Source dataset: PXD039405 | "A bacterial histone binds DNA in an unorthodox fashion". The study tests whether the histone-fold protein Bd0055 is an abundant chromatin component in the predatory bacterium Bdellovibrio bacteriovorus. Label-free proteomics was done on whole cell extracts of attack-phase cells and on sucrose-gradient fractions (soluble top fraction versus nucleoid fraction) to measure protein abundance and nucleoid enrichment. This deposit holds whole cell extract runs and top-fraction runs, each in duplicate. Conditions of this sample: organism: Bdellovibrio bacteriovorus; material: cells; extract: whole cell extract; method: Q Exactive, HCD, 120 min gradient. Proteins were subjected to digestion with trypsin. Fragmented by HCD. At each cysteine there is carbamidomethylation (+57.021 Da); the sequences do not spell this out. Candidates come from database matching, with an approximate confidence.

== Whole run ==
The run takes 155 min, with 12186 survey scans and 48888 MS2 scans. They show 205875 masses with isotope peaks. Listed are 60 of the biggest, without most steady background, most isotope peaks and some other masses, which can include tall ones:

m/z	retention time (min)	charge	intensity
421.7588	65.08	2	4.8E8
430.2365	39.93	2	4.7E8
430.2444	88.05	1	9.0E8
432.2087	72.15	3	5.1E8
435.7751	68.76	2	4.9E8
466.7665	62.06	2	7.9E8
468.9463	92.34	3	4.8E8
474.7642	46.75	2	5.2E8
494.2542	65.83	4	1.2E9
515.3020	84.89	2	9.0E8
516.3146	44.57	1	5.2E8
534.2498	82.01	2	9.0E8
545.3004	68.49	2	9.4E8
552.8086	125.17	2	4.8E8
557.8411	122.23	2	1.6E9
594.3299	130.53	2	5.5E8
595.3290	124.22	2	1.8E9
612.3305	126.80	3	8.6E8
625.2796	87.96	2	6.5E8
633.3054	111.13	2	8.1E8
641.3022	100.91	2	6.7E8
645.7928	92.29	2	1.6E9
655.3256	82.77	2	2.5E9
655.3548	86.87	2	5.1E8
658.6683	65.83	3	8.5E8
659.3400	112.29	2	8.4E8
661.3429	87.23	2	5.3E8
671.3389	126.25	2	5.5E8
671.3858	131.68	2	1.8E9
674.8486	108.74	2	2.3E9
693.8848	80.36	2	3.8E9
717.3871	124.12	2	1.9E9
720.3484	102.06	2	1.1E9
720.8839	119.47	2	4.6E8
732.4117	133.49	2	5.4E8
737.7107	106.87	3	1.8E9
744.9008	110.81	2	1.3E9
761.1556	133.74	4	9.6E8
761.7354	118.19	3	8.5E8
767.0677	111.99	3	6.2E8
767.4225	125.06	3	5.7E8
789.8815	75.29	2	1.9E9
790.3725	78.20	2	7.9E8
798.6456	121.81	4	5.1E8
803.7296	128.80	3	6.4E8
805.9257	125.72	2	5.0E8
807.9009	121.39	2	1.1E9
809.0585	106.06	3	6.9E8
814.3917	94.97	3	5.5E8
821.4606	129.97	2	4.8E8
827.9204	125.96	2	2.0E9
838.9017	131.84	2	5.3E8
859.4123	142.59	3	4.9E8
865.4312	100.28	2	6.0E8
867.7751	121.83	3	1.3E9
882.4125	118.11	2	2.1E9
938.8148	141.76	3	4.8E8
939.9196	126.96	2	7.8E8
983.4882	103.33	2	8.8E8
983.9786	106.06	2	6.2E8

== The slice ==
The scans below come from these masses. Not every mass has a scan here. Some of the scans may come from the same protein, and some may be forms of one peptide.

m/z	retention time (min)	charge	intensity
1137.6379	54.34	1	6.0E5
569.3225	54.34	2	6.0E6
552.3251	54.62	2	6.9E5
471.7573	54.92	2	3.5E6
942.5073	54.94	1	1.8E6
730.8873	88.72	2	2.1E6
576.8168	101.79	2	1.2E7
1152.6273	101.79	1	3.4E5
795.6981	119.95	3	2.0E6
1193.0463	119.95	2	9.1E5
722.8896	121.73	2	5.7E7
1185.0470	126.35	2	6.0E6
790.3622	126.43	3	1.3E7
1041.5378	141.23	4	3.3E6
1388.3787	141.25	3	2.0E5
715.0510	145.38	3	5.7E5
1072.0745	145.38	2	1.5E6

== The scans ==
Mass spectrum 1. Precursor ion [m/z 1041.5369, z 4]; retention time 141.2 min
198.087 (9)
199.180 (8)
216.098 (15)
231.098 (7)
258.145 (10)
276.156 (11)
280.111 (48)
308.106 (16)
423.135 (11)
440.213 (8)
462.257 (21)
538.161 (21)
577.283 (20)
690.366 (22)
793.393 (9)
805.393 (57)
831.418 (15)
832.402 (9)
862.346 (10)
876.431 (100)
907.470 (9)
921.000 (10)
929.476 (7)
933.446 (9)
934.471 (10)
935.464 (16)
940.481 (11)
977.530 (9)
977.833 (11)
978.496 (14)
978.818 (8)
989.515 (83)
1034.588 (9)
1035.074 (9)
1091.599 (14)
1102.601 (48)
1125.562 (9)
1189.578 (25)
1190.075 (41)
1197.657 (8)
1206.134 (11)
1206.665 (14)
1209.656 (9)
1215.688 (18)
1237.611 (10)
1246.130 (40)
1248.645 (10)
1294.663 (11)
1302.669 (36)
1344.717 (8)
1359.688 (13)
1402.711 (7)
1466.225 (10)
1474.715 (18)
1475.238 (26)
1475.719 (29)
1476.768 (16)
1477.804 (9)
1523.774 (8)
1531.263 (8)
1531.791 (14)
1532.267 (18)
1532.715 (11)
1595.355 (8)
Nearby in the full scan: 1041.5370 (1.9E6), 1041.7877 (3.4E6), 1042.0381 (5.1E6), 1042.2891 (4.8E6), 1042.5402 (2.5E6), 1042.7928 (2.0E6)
Best candidate: CFDDPNIIHVAGSVEPIRDIEIINTELLLADLDSVEK, 99%
Ions assigned: [(876.431, "y8"), (989.515, "y9"), (805.393, "y7"), (1102.601, "y10"), (280.111, "a2"), (1190.075, "b21++ M+1"), (1246.130, "b22++"), (1302.669, "b23++"), (1189.578, "b21++"), (690.366, "y6"), (462.257, "y4"), (538.161, "b4"), (577.283, "y5"), (1215.688, "y11"), (1474.715, "b26++"), (308.106, "b2"), (216.098, "int. NT"), (1206.665, "y21++"), (1359.688, "b24++"), (276.156, "y2"), (940.481, "b25+++"), (423.135, "b3"), (1237.611, "b22-NH3++"), (258.145, "y2-H2O"), (862.346, "b7"), (1466.225, "b26-NH3++"), (793.393, "b21+++"), (198.087, "int. NT-H2O"), (1531.263, "b27++"), (1344.717, "y12"), (1197.657, "y11-H2O"), (440.213, "int. DPNI"), (231.098, "int. TE")]

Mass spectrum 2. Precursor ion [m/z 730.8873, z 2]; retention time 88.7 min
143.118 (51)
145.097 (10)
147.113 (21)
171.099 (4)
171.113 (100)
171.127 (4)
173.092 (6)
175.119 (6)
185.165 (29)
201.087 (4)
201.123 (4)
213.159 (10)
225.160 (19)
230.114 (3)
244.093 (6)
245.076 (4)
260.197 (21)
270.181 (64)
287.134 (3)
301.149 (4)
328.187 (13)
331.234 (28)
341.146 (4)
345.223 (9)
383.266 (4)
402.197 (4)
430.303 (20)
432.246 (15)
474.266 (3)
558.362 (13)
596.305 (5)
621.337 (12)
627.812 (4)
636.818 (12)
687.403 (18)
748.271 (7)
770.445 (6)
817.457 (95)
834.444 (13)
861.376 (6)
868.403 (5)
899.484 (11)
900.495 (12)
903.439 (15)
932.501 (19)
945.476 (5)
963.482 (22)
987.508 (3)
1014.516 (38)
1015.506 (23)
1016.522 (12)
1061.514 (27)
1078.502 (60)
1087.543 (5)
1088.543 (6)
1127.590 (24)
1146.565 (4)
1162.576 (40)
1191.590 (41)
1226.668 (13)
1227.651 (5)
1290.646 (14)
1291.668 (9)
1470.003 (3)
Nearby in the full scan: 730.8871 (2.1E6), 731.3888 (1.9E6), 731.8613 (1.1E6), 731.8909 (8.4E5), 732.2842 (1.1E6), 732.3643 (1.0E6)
Best candidate: AVVLDEM[Oxidation]EQVALK, 99%
Ions assigned: [(171.113, "b2"), (270.181, "b3"), (1078.502, "y9"), (143.118, "a2"), (1191.590, "y10"), (1014.516, "y9-CH4SO"), (185.165, "int. VL-CO"), (331.234, "y3"), (1127.590, "y10-CH4SO"), (963.482, "y8"), (147.113, "y1"), (260.197, "y2"), (430.303, "y4"), (687.403, "y6"), (834.444, "y7"), (328.187, "int. VLD"), (558.362, "y5"), (1226.668, "y11-CH4SO"), (900.495, "y8-CH4SO M+1"), (899.484, "y8-CH4SO"), (213.159, "int. VL"), (770.445, "y7-CH4SO"), (945.476, "y8-H2O"), (596.305, "y10++"), (383.266, "b4"), (245.076, "int. DE")]
Probable second peptide in the scan: TAQTEDPVFEAVR (2+), giving b2 173.092, y1 175.119, b3 301.149, y3 345.223, b4 402.197, y4 474.266, y5 621.337, y7 817.457, y10 1162.576

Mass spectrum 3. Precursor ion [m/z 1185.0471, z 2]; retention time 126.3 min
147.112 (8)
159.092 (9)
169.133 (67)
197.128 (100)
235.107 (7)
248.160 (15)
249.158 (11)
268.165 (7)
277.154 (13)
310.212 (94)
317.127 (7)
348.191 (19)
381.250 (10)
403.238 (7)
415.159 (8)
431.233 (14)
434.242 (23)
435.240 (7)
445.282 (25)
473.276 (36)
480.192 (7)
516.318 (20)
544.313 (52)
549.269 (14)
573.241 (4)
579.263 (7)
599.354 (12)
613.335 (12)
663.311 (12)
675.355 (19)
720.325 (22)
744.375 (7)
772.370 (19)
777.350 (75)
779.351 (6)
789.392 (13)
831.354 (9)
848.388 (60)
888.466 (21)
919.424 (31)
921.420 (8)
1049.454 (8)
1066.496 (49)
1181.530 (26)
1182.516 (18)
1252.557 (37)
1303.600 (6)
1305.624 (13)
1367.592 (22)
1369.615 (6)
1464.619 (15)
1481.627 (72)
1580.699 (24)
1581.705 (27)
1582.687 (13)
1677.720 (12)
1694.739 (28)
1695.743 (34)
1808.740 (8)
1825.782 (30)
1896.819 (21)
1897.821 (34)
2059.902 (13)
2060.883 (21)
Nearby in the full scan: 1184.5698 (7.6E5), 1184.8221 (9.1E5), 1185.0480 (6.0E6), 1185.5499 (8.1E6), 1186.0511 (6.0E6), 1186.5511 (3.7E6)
Best candidate: PVLYAMNVNDADFAAGGNDWTK, 99%
Ions assigned: [(197.128, "b2"), (310.212, "b3"), (777.350, "y7"), (1481.627, "y14"), (169.133, "a2"), (848.388, "y8"), (544.313, "b5"), (1066.496, "y10"), (1252.557, "y12"), (473.276, "b4"), (1897.821, "y18 M+1"), (1695.743, "y16 M+1"), (919.424, "y9"), (1825.782, "y17"), (1694.739, "y16"), (1581.705, "y15 M+1"), (1181.530, "y11"), (445.282, "a4"), (1580.699, "y15"), (434.242, "y3"), (1367.592, "y13"), (720.325, "y6"), (1896.819, "y18"), (888.466, "b8"), (516.318, "a5"), (772.370, "b7-NH3"), (348.191, "int. LYA"), (675.355, "b6"), (248.160, "y2"), (1464.619, "y14-NH3"), (549.269, "y4"), (789.392, "b7"), (277.154, "int. LY"), (2059.902, "y19"), (663.311, "y5"), (1677.720, "y16-NH3"), (249.158, "int. LY-CO"), (159.092, "imm(W)"), (831.354, "y8-NH3"), (1808.740, "y17-NH3"), (147.112, "y1"), (317.127, "int. AMN"), (480.192, "int. YAMN"), (235.107, "int. YA"), (1303.600, "b12")]

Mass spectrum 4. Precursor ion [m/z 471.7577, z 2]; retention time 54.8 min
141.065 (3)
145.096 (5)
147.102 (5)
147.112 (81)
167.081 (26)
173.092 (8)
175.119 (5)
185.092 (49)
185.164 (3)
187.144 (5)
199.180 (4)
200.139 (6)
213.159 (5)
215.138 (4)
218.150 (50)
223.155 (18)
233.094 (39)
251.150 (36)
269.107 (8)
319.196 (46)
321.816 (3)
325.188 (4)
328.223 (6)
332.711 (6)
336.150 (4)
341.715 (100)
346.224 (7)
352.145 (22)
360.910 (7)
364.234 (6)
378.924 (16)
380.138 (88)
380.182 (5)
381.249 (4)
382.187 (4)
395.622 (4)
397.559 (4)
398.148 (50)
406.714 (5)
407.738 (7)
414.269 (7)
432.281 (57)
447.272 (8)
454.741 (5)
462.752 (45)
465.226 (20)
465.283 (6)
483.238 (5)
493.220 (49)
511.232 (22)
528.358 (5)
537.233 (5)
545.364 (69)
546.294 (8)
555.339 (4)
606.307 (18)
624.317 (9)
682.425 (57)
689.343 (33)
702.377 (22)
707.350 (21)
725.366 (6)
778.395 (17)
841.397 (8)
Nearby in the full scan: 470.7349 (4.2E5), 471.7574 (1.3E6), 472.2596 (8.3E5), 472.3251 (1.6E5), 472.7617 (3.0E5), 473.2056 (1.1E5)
Best candidate: EMHLLTAK, 99%
Ions assigned: [(341.715, "y6++"), (380.138, "b3-H2O"), (147.112, "y1"), (545.364, "y5"), (432.281, "y4"), (682.425, "y6"), (218.150, "y2"), (398.148, "b3"), (493.220, "b4-H2O"), (319.196, "y3"), (462.752, "p-H2O++"), (233.094, "a2"), (251.150, "int. HL"), (511.232, "b4"), (707.350, "b6-H2O"), (223.155, "int. HL-CO"), (606.307, "b5-H2O"), (778.395, "b7-H2O"), (624.317, "b5"), (269.107, "int. MH"), (173.092, "int. TA"), (414.269, "y4-H2O"), (364.234, "int. HLL"), (200.139, "y2-H2O"), (328.223, "int. LLT"), (332.711, "y6-H2O++"), (465.283, "int. HLLT"), (725.366, "b6"), (145.096, "int. TA-CO"), (187.144, "int. LT-CO"), (483.238, "a4"), (215.138, "int. LT"), (382.187, "int. MHL")]

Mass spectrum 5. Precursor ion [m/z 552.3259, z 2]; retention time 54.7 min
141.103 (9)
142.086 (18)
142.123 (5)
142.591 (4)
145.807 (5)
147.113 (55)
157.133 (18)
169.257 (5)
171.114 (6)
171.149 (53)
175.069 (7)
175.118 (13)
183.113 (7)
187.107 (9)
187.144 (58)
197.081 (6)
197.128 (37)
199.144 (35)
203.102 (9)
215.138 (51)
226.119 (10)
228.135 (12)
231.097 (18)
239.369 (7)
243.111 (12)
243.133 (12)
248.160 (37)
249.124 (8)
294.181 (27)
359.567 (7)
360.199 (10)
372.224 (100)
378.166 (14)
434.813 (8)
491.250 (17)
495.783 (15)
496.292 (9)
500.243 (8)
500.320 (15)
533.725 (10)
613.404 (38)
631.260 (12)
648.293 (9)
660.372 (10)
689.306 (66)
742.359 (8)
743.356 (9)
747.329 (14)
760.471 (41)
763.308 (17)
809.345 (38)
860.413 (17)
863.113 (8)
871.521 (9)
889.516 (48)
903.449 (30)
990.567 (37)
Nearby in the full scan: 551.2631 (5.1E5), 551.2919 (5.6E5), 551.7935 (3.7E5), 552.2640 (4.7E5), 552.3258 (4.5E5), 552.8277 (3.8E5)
Best candidate: ITEFIKPQK, 99%
Ions assigned: [(372.224, "y3"), (187.144, "a2"), (147.113, "y1"), (215.138, "b2"), (889.516, "y7"), (760.471, "y6"), (613.404, "y5"), (197.128, "b2-H2O"), (990.567, "y8"), (231.097, "int. TE"), (491.250, "b4"), (495.783, "y8++"), (500.320, "y4"), (378.166, "int. TEF"), (226.119, "int. PQ"), (203.102, "int. TE-CO")]

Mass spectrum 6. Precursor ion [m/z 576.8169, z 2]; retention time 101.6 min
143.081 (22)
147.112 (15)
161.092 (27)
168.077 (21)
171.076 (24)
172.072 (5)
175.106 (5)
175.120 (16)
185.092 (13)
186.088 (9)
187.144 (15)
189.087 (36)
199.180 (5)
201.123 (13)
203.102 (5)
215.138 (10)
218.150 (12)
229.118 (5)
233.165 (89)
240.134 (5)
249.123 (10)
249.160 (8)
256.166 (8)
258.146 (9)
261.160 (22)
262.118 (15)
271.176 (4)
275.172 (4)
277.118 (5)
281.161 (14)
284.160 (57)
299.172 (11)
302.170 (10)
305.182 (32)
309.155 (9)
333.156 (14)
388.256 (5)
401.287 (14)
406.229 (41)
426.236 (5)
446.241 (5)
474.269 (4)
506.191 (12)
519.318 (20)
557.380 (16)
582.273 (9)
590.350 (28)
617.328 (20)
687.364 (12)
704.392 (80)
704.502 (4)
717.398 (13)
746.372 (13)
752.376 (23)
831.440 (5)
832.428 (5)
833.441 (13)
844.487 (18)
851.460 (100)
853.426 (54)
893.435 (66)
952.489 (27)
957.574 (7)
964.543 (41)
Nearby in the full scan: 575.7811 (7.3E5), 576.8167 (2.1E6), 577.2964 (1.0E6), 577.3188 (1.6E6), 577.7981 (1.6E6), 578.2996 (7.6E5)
Best candidate: STLFNALTSAK, 99%
Ions assigned: [(851.460, "y8"), (704.392, "y7"), (284.160, "b3-H2O"), (406.229, "y4"), (964.543, "y9"), (189.087, "b2"), (305.182, "y3"), (590.350, "y6"), (161.092, "a2"), (171.076, "b2-H2O"), (519.318, "y5"), (262.118, "int. FN"), (147.112, "y1"), (187.144, "int. TL-CO"), (333.156, "int. FNA"), (201.123, "y2-NH3"), (218.150, "y2"), (687.364, "y7-NH3"), (299.172, "int. NAL"), (302.170, "b3"), (215.138, "int. TL"), (186.088, "int. NA"), (446.241, "int. LFNA"), (426.236, "y8++")]
Probable second peptide in the scan: FIFENDLQK (2+), giving b2 261.160, y2 275.172, y3 388.256, y5 617.328, y6 746.372, y7 893.435

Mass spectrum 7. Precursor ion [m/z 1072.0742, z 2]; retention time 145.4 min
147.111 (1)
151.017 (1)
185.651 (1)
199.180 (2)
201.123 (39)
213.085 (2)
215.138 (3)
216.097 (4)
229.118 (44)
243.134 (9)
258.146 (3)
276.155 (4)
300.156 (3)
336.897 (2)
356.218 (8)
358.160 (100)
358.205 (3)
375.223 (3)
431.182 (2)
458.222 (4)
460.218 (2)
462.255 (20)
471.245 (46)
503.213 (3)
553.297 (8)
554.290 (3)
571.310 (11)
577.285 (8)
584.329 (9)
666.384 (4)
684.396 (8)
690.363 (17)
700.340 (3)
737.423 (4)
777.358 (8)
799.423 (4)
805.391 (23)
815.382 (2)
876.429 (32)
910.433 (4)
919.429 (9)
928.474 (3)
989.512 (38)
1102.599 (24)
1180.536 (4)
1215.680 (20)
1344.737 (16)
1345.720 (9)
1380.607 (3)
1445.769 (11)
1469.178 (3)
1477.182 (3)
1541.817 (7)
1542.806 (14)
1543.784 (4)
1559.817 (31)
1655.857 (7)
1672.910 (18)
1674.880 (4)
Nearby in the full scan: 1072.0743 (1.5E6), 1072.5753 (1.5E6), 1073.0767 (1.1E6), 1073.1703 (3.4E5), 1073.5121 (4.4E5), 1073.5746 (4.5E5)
Against scan 1, this peptide measures about 2019.98 Da lighter. Recurring here: scan 1's y5, y6, y7, y8, y9, y10, y11 and y12.
Best candidate: DIEIINTELLLADLDSVEK, 99%
Ions assigned: [(358.160, "b3"), (471.245, "b4"), (229.118, "b2"), (201.123, "a2"), (989.512, "y9"), (876.429, "y8"), (1559.817, "y14"), (1102.599, "y10"), (805.391, "y7"), (462.255, "y4"), (1215.680, "y11"), (1672.910, "y15"), (690.363, "y6"), (1344.737, "y12"), (1445.769, "y13"), (584.329, "b5"), (243.134, "int. IE"), (577.285, "y5"), (356.218, "int. IEI"), (1655.857, "y15-NH3"), (1541.817, "y14-H2O"), (458.222, "int. INTE"), (799.423, "b7"), (216.097, "int. NT"), (276.155, "y2"), (375.223, "y3"), (258.146, "y2-H2O"), (215.138, "int. IE-CO"), (300.156, "int. LAD"), (147.111, "y1")]

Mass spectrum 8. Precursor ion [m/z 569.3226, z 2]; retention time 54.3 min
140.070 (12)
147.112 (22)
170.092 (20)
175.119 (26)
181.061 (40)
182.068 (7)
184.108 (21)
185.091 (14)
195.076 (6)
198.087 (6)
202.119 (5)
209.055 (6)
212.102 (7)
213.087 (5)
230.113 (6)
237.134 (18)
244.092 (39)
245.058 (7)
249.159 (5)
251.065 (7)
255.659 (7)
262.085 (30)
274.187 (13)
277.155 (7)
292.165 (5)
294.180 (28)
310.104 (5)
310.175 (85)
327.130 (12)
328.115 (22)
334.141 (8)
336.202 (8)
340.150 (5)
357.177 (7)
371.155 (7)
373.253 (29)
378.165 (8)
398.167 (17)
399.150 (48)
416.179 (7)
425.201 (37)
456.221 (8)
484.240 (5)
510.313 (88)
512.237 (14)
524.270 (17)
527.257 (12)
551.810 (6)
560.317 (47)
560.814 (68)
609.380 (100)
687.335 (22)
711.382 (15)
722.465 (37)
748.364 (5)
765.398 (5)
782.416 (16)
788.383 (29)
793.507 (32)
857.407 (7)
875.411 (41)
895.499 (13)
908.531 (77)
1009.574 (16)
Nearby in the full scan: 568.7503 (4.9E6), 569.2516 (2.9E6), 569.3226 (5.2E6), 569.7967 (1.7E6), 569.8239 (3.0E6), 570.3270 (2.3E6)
Best candidate: QTDAIVHVVR, 99%
Ions assigned: [(609.380, "y5"), (510.313, "y4"), (908.531, "y8"), (560.814, "p-NH3++"), (399.150, "b4-NH3"), (560.317, "p-H2O++"), (722.465, "y6"), (793.507, "y7"), (373.253, "y3"), (175.119, "y1"), (328.115, "b3-NH3"), (237.134, "int. VH"), (398.167, "b4-H2O"), (1009.574, "y9"), (512.237, "b5-NH3"), (274.187, "y2"), (327.130, "b3-H2O"), (336.202, "int. VHV"), (212.102, "b2-H2O"), (416.179, "b4"), (230.113, "b2"), (765.398, "b7"), (213.087, "b2-NH3"), (202.119, "a2"), (748.364, "b7-NH3")]

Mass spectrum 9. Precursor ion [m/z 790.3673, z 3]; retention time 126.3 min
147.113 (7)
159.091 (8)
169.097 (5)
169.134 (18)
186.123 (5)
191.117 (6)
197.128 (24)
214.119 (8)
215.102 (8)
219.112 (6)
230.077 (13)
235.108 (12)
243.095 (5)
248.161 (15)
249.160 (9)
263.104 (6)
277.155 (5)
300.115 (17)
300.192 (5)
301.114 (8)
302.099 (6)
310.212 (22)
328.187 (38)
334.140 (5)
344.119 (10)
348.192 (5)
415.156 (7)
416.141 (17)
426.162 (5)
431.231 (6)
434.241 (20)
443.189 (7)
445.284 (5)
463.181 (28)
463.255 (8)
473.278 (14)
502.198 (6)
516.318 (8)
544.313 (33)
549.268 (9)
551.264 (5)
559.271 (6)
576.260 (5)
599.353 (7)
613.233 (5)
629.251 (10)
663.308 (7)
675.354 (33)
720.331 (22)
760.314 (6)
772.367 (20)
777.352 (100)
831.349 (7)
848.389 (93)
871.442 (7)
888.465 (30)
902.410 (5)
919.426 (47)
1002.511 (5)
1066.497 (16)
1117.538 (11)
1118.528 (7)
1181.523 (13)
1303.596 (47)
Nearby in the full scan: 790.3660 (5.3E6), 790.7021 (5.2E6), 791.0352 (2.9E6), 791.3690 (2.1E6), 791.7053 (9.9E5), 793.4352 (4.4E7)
The same neutral mass as scan 3, in a different charge state and at about the same time. Recurring here: that scan's y4, y5, y6, y7, y8, y9, y10 and y11.
Best candidate: PVLYAMNVNDADFAAGGNDWTK, 99%
Ions assigned: [(777.352, "y7"), (848.389, "y8"), (919.426, "y9"), (1303.596, "b12"), (675.354, "b6"), (544.313, "b5"), (888.465, "b8"), (197.128, "b2"), (310.212, "b3"), (720.331, "y6"), (434.241, "y3"), (772.367, "b7-NH3"), (169.134, "a2"), (416.141, "int. NDAD"), (1066.497, "y10"), (248.161, "y2"), (473.278, "b4"), (1181.523, "y11"), (230.077, "int. ND"), (235.108, "int. YA"), (1117.538, "b10"), (344.119, "int. GGND"), (549.268, "y4"), (249.160, "int. LY-CO"), (159.091, "imm(W)"), (214.119, "int. NV"), (516.318, "a5"), (301.114, "int. NDA"), (147.113, "y1"), (663.308, "y5"), (443.189, "int. NVND"), (871.442, "b8-NH3"), (219.112, "int. FA"), (263.104, "int. DF"), (302.099, "int. DAD"), (191.117, "int. FA-CO"), (348.192, "int. LYA"), (445.284, "a4"), (334.140, "int. ADF"), (1002.511, "b9"), (902.410, "y9-NH3"), (186.123, "int. NV-CO"), (277.155, "int. LY")]

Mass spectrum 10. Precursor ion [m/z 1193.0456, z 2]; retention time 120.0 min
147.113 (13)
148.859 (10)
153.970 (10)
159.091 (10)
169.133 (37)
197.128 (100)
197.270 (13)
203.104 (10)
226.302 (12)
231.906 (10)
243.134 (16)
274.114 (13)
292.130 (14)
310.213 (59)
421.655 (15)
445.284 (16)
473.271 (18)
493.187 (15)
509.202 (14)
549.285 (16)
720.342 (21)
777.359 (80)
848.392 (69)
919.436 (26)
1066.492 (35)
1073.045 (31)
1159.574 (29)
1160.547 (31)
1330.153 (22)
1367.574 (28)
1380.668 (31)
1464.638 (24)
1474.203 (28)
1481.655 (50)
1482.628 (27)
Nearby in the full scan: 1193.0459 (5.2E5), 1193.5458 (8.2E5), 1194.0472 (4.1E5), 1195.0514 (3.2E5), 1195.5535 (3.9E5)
Against scan 9, this peptide measures about 16.00 Da heavier. Shared peaks include that scan's b3, b4, y1, y6, y7, y8, y9 and y10.
Best candidate: PVLYAM[Oxidation]NVNDADFAAGGNDWTK, 99%
Ions assigned: [(197.128, "b2"), (777.359, "y7"), (848.392, "y8"), (310.213, "b3"), (1481.655, "y14"), (169.133, "a2"), (1066.492, "y10"), (1367.574, "y13"), (919.436, "y9"), (720.342, "y6"), (473.271, "b4"), (445.284, "a4"), (147.113, "y1"), (159.091, "imm(W)")]

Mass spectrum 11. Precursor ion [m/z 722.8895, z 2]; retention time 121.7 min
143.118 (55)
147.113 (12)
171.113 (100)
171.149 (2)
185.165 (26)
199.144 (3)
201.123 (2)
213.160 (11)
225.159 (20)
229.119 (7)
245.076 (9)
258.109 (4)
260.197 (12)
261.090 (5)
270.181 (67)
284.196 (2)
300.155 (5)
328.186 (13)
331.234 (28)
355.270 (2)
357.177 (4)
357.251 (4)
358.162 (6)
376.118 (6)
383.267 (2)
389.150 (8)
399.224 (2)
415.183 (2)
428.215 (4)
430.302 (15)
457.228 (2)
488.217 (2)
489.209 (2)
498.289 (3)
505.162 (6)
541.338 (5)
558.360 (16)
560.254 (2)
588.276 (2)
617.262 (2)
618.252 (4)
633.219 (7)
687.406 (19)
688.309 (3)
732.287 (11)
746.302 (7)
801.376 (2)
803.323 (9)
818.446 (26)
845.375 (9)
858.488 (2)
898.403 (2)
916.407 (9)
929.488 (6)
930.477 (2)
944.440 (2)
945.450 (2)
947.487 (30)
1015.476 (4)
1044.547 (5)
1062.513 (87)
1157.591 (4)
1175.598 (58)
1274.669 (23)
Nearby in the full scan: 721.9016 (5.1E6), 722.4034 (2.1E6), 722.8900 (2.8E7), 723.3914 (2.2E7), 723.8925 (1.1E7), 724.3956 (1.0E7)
Relative to scan 2, this peptide measures about 16.00 Da lighter. Recurring here: scan 2's b3, b4, y1, y2, y3, y4, y5 and y6. Moved by the same mass: that scan's y7 to 818.446, y8 to 947.487, y9 to 1062.513, y10 to 1175.598.
Best candidate: AVVLDEMEQVALK, 99%
Ions assigned: [(171.113, "b2"), (1062.513, "y9"), (270.181, "b3"), (1175.598, "y10"), (143.118, "a2"), (947.487, "y8"), (331.234, "y3"), (185.165, "int. VL-CO"), (818.446, "y7"), (1274.669, "y11"), (687.406, "y6"), (558.360, "y5"), (430.302, "y4"), (328.186, "int. VLD"), (147.113, "y1"), (260.197, "y2"), (213.160, "int. VL"), (245.076, "int. DE"), (389.150, "int. MEQ"), (229.119, "int. LD"), (358.162, "int. LDE"), (505.162, "int. DEME"), (376.118, "int. DEM"), (261.090, "int. EM"), (541.338, "y5-NH3"), (1015.476, "b9"), (258.109, "int. EQ"), (428.215, "int. EQVA"), (357.177, "int. EQV"), (1157.591, "y10-H2O"), (498.289, "b5"), (199.144, "int. VV"), (201.123, "int. LD-CO"), (284.196, "int. VAL"), (383.267, "b4"), (488.217, "int. MEQV"), (457.228, "int. VLDE"), (355.270, "a4"), (171.149, "int. VV-CO")]

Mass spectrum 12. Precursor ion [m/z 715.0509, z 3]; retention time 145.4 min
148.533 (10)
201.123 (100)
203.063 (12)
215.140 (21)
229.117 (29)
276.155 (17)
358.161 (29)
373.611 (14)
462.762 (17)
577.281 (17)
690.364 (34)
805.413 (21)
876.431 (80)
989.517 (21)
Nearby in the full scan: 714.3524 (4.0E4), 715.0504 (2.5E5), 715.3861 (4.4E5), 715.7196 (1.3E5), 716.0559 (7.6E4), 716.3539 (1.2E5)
Same neutral mass as scan 7, in a different charge state and at about the same time. Recurring here: scan 7's b2, b3, y2, y5, y6, y8 and y9.
Best candidate: DIEIINTELLLADLDSVEK, 90%
Ions assigned: [(201.123, "a2"), (876.431, "y8"), (690.364, "y6"), (229.117, "b2"), (358.161, "b3"), (989.517, "y9"), (276.155, "y2"), (577.281, "y5")]

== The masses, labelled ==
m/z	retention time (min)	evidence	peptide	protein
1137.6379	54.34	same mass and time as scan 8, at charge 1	QTDAIVHVVR	ychF
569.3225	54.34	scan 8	QTDAIVHVVR	ychF
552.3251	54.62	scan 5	ITEFIKPQK	ychF
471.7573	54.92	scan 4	EMHLLTAK	ychF
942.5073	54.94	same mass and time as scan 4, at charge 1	EMHLLTAK	ychF
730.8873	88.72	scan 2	AVVLDEM[Oxidation]EQVALK	ychF
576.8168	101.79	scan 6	STLFNALTSAK	ychF
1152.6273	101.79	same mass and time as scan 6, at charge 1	STLFNALTSAK	ychF
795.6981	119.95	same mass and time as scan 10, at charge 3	PVLYAM[Oxidation]NVNDADFAAGGNDWTK	ychF
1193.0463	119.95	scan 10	PVLYAM[Oxidation]NVNDADFAAGGNDWTK	ychF
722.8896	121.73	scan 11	AVVLDEMEQVALK	ychF
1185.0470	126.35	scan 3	PVLYAMNVNDADFAAGGNDWTK	ychF
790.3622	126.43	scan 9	PVLYAMNVNDADFAAGGNDWTK	ychF
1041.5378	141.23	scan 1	CFDDPNIIHVAGSVEPIRDIEIINTELLLADLDSVEK	ychF
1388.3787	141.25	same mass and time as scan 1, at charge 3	CFDDPNIIHVAGSVEPIRDIEIINTELLLADLDSVEK	ychF
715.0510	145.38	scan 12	DIEIINTELLLADLDSVEK	ychF
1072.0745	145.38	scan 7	DIEIINTELLLADLDSVEK	ychF

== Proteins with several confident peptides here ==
- Scans 1, 2, 3, 4, 5, 6, 7, 8, 9, 10, 11 and 12: 8 peptides of Ribosome-binding ATPase YchF (ychF, Q6MJR2). These scans cover residues 16-26, 54-62, 96-142 and 181-223 of its 366 residues.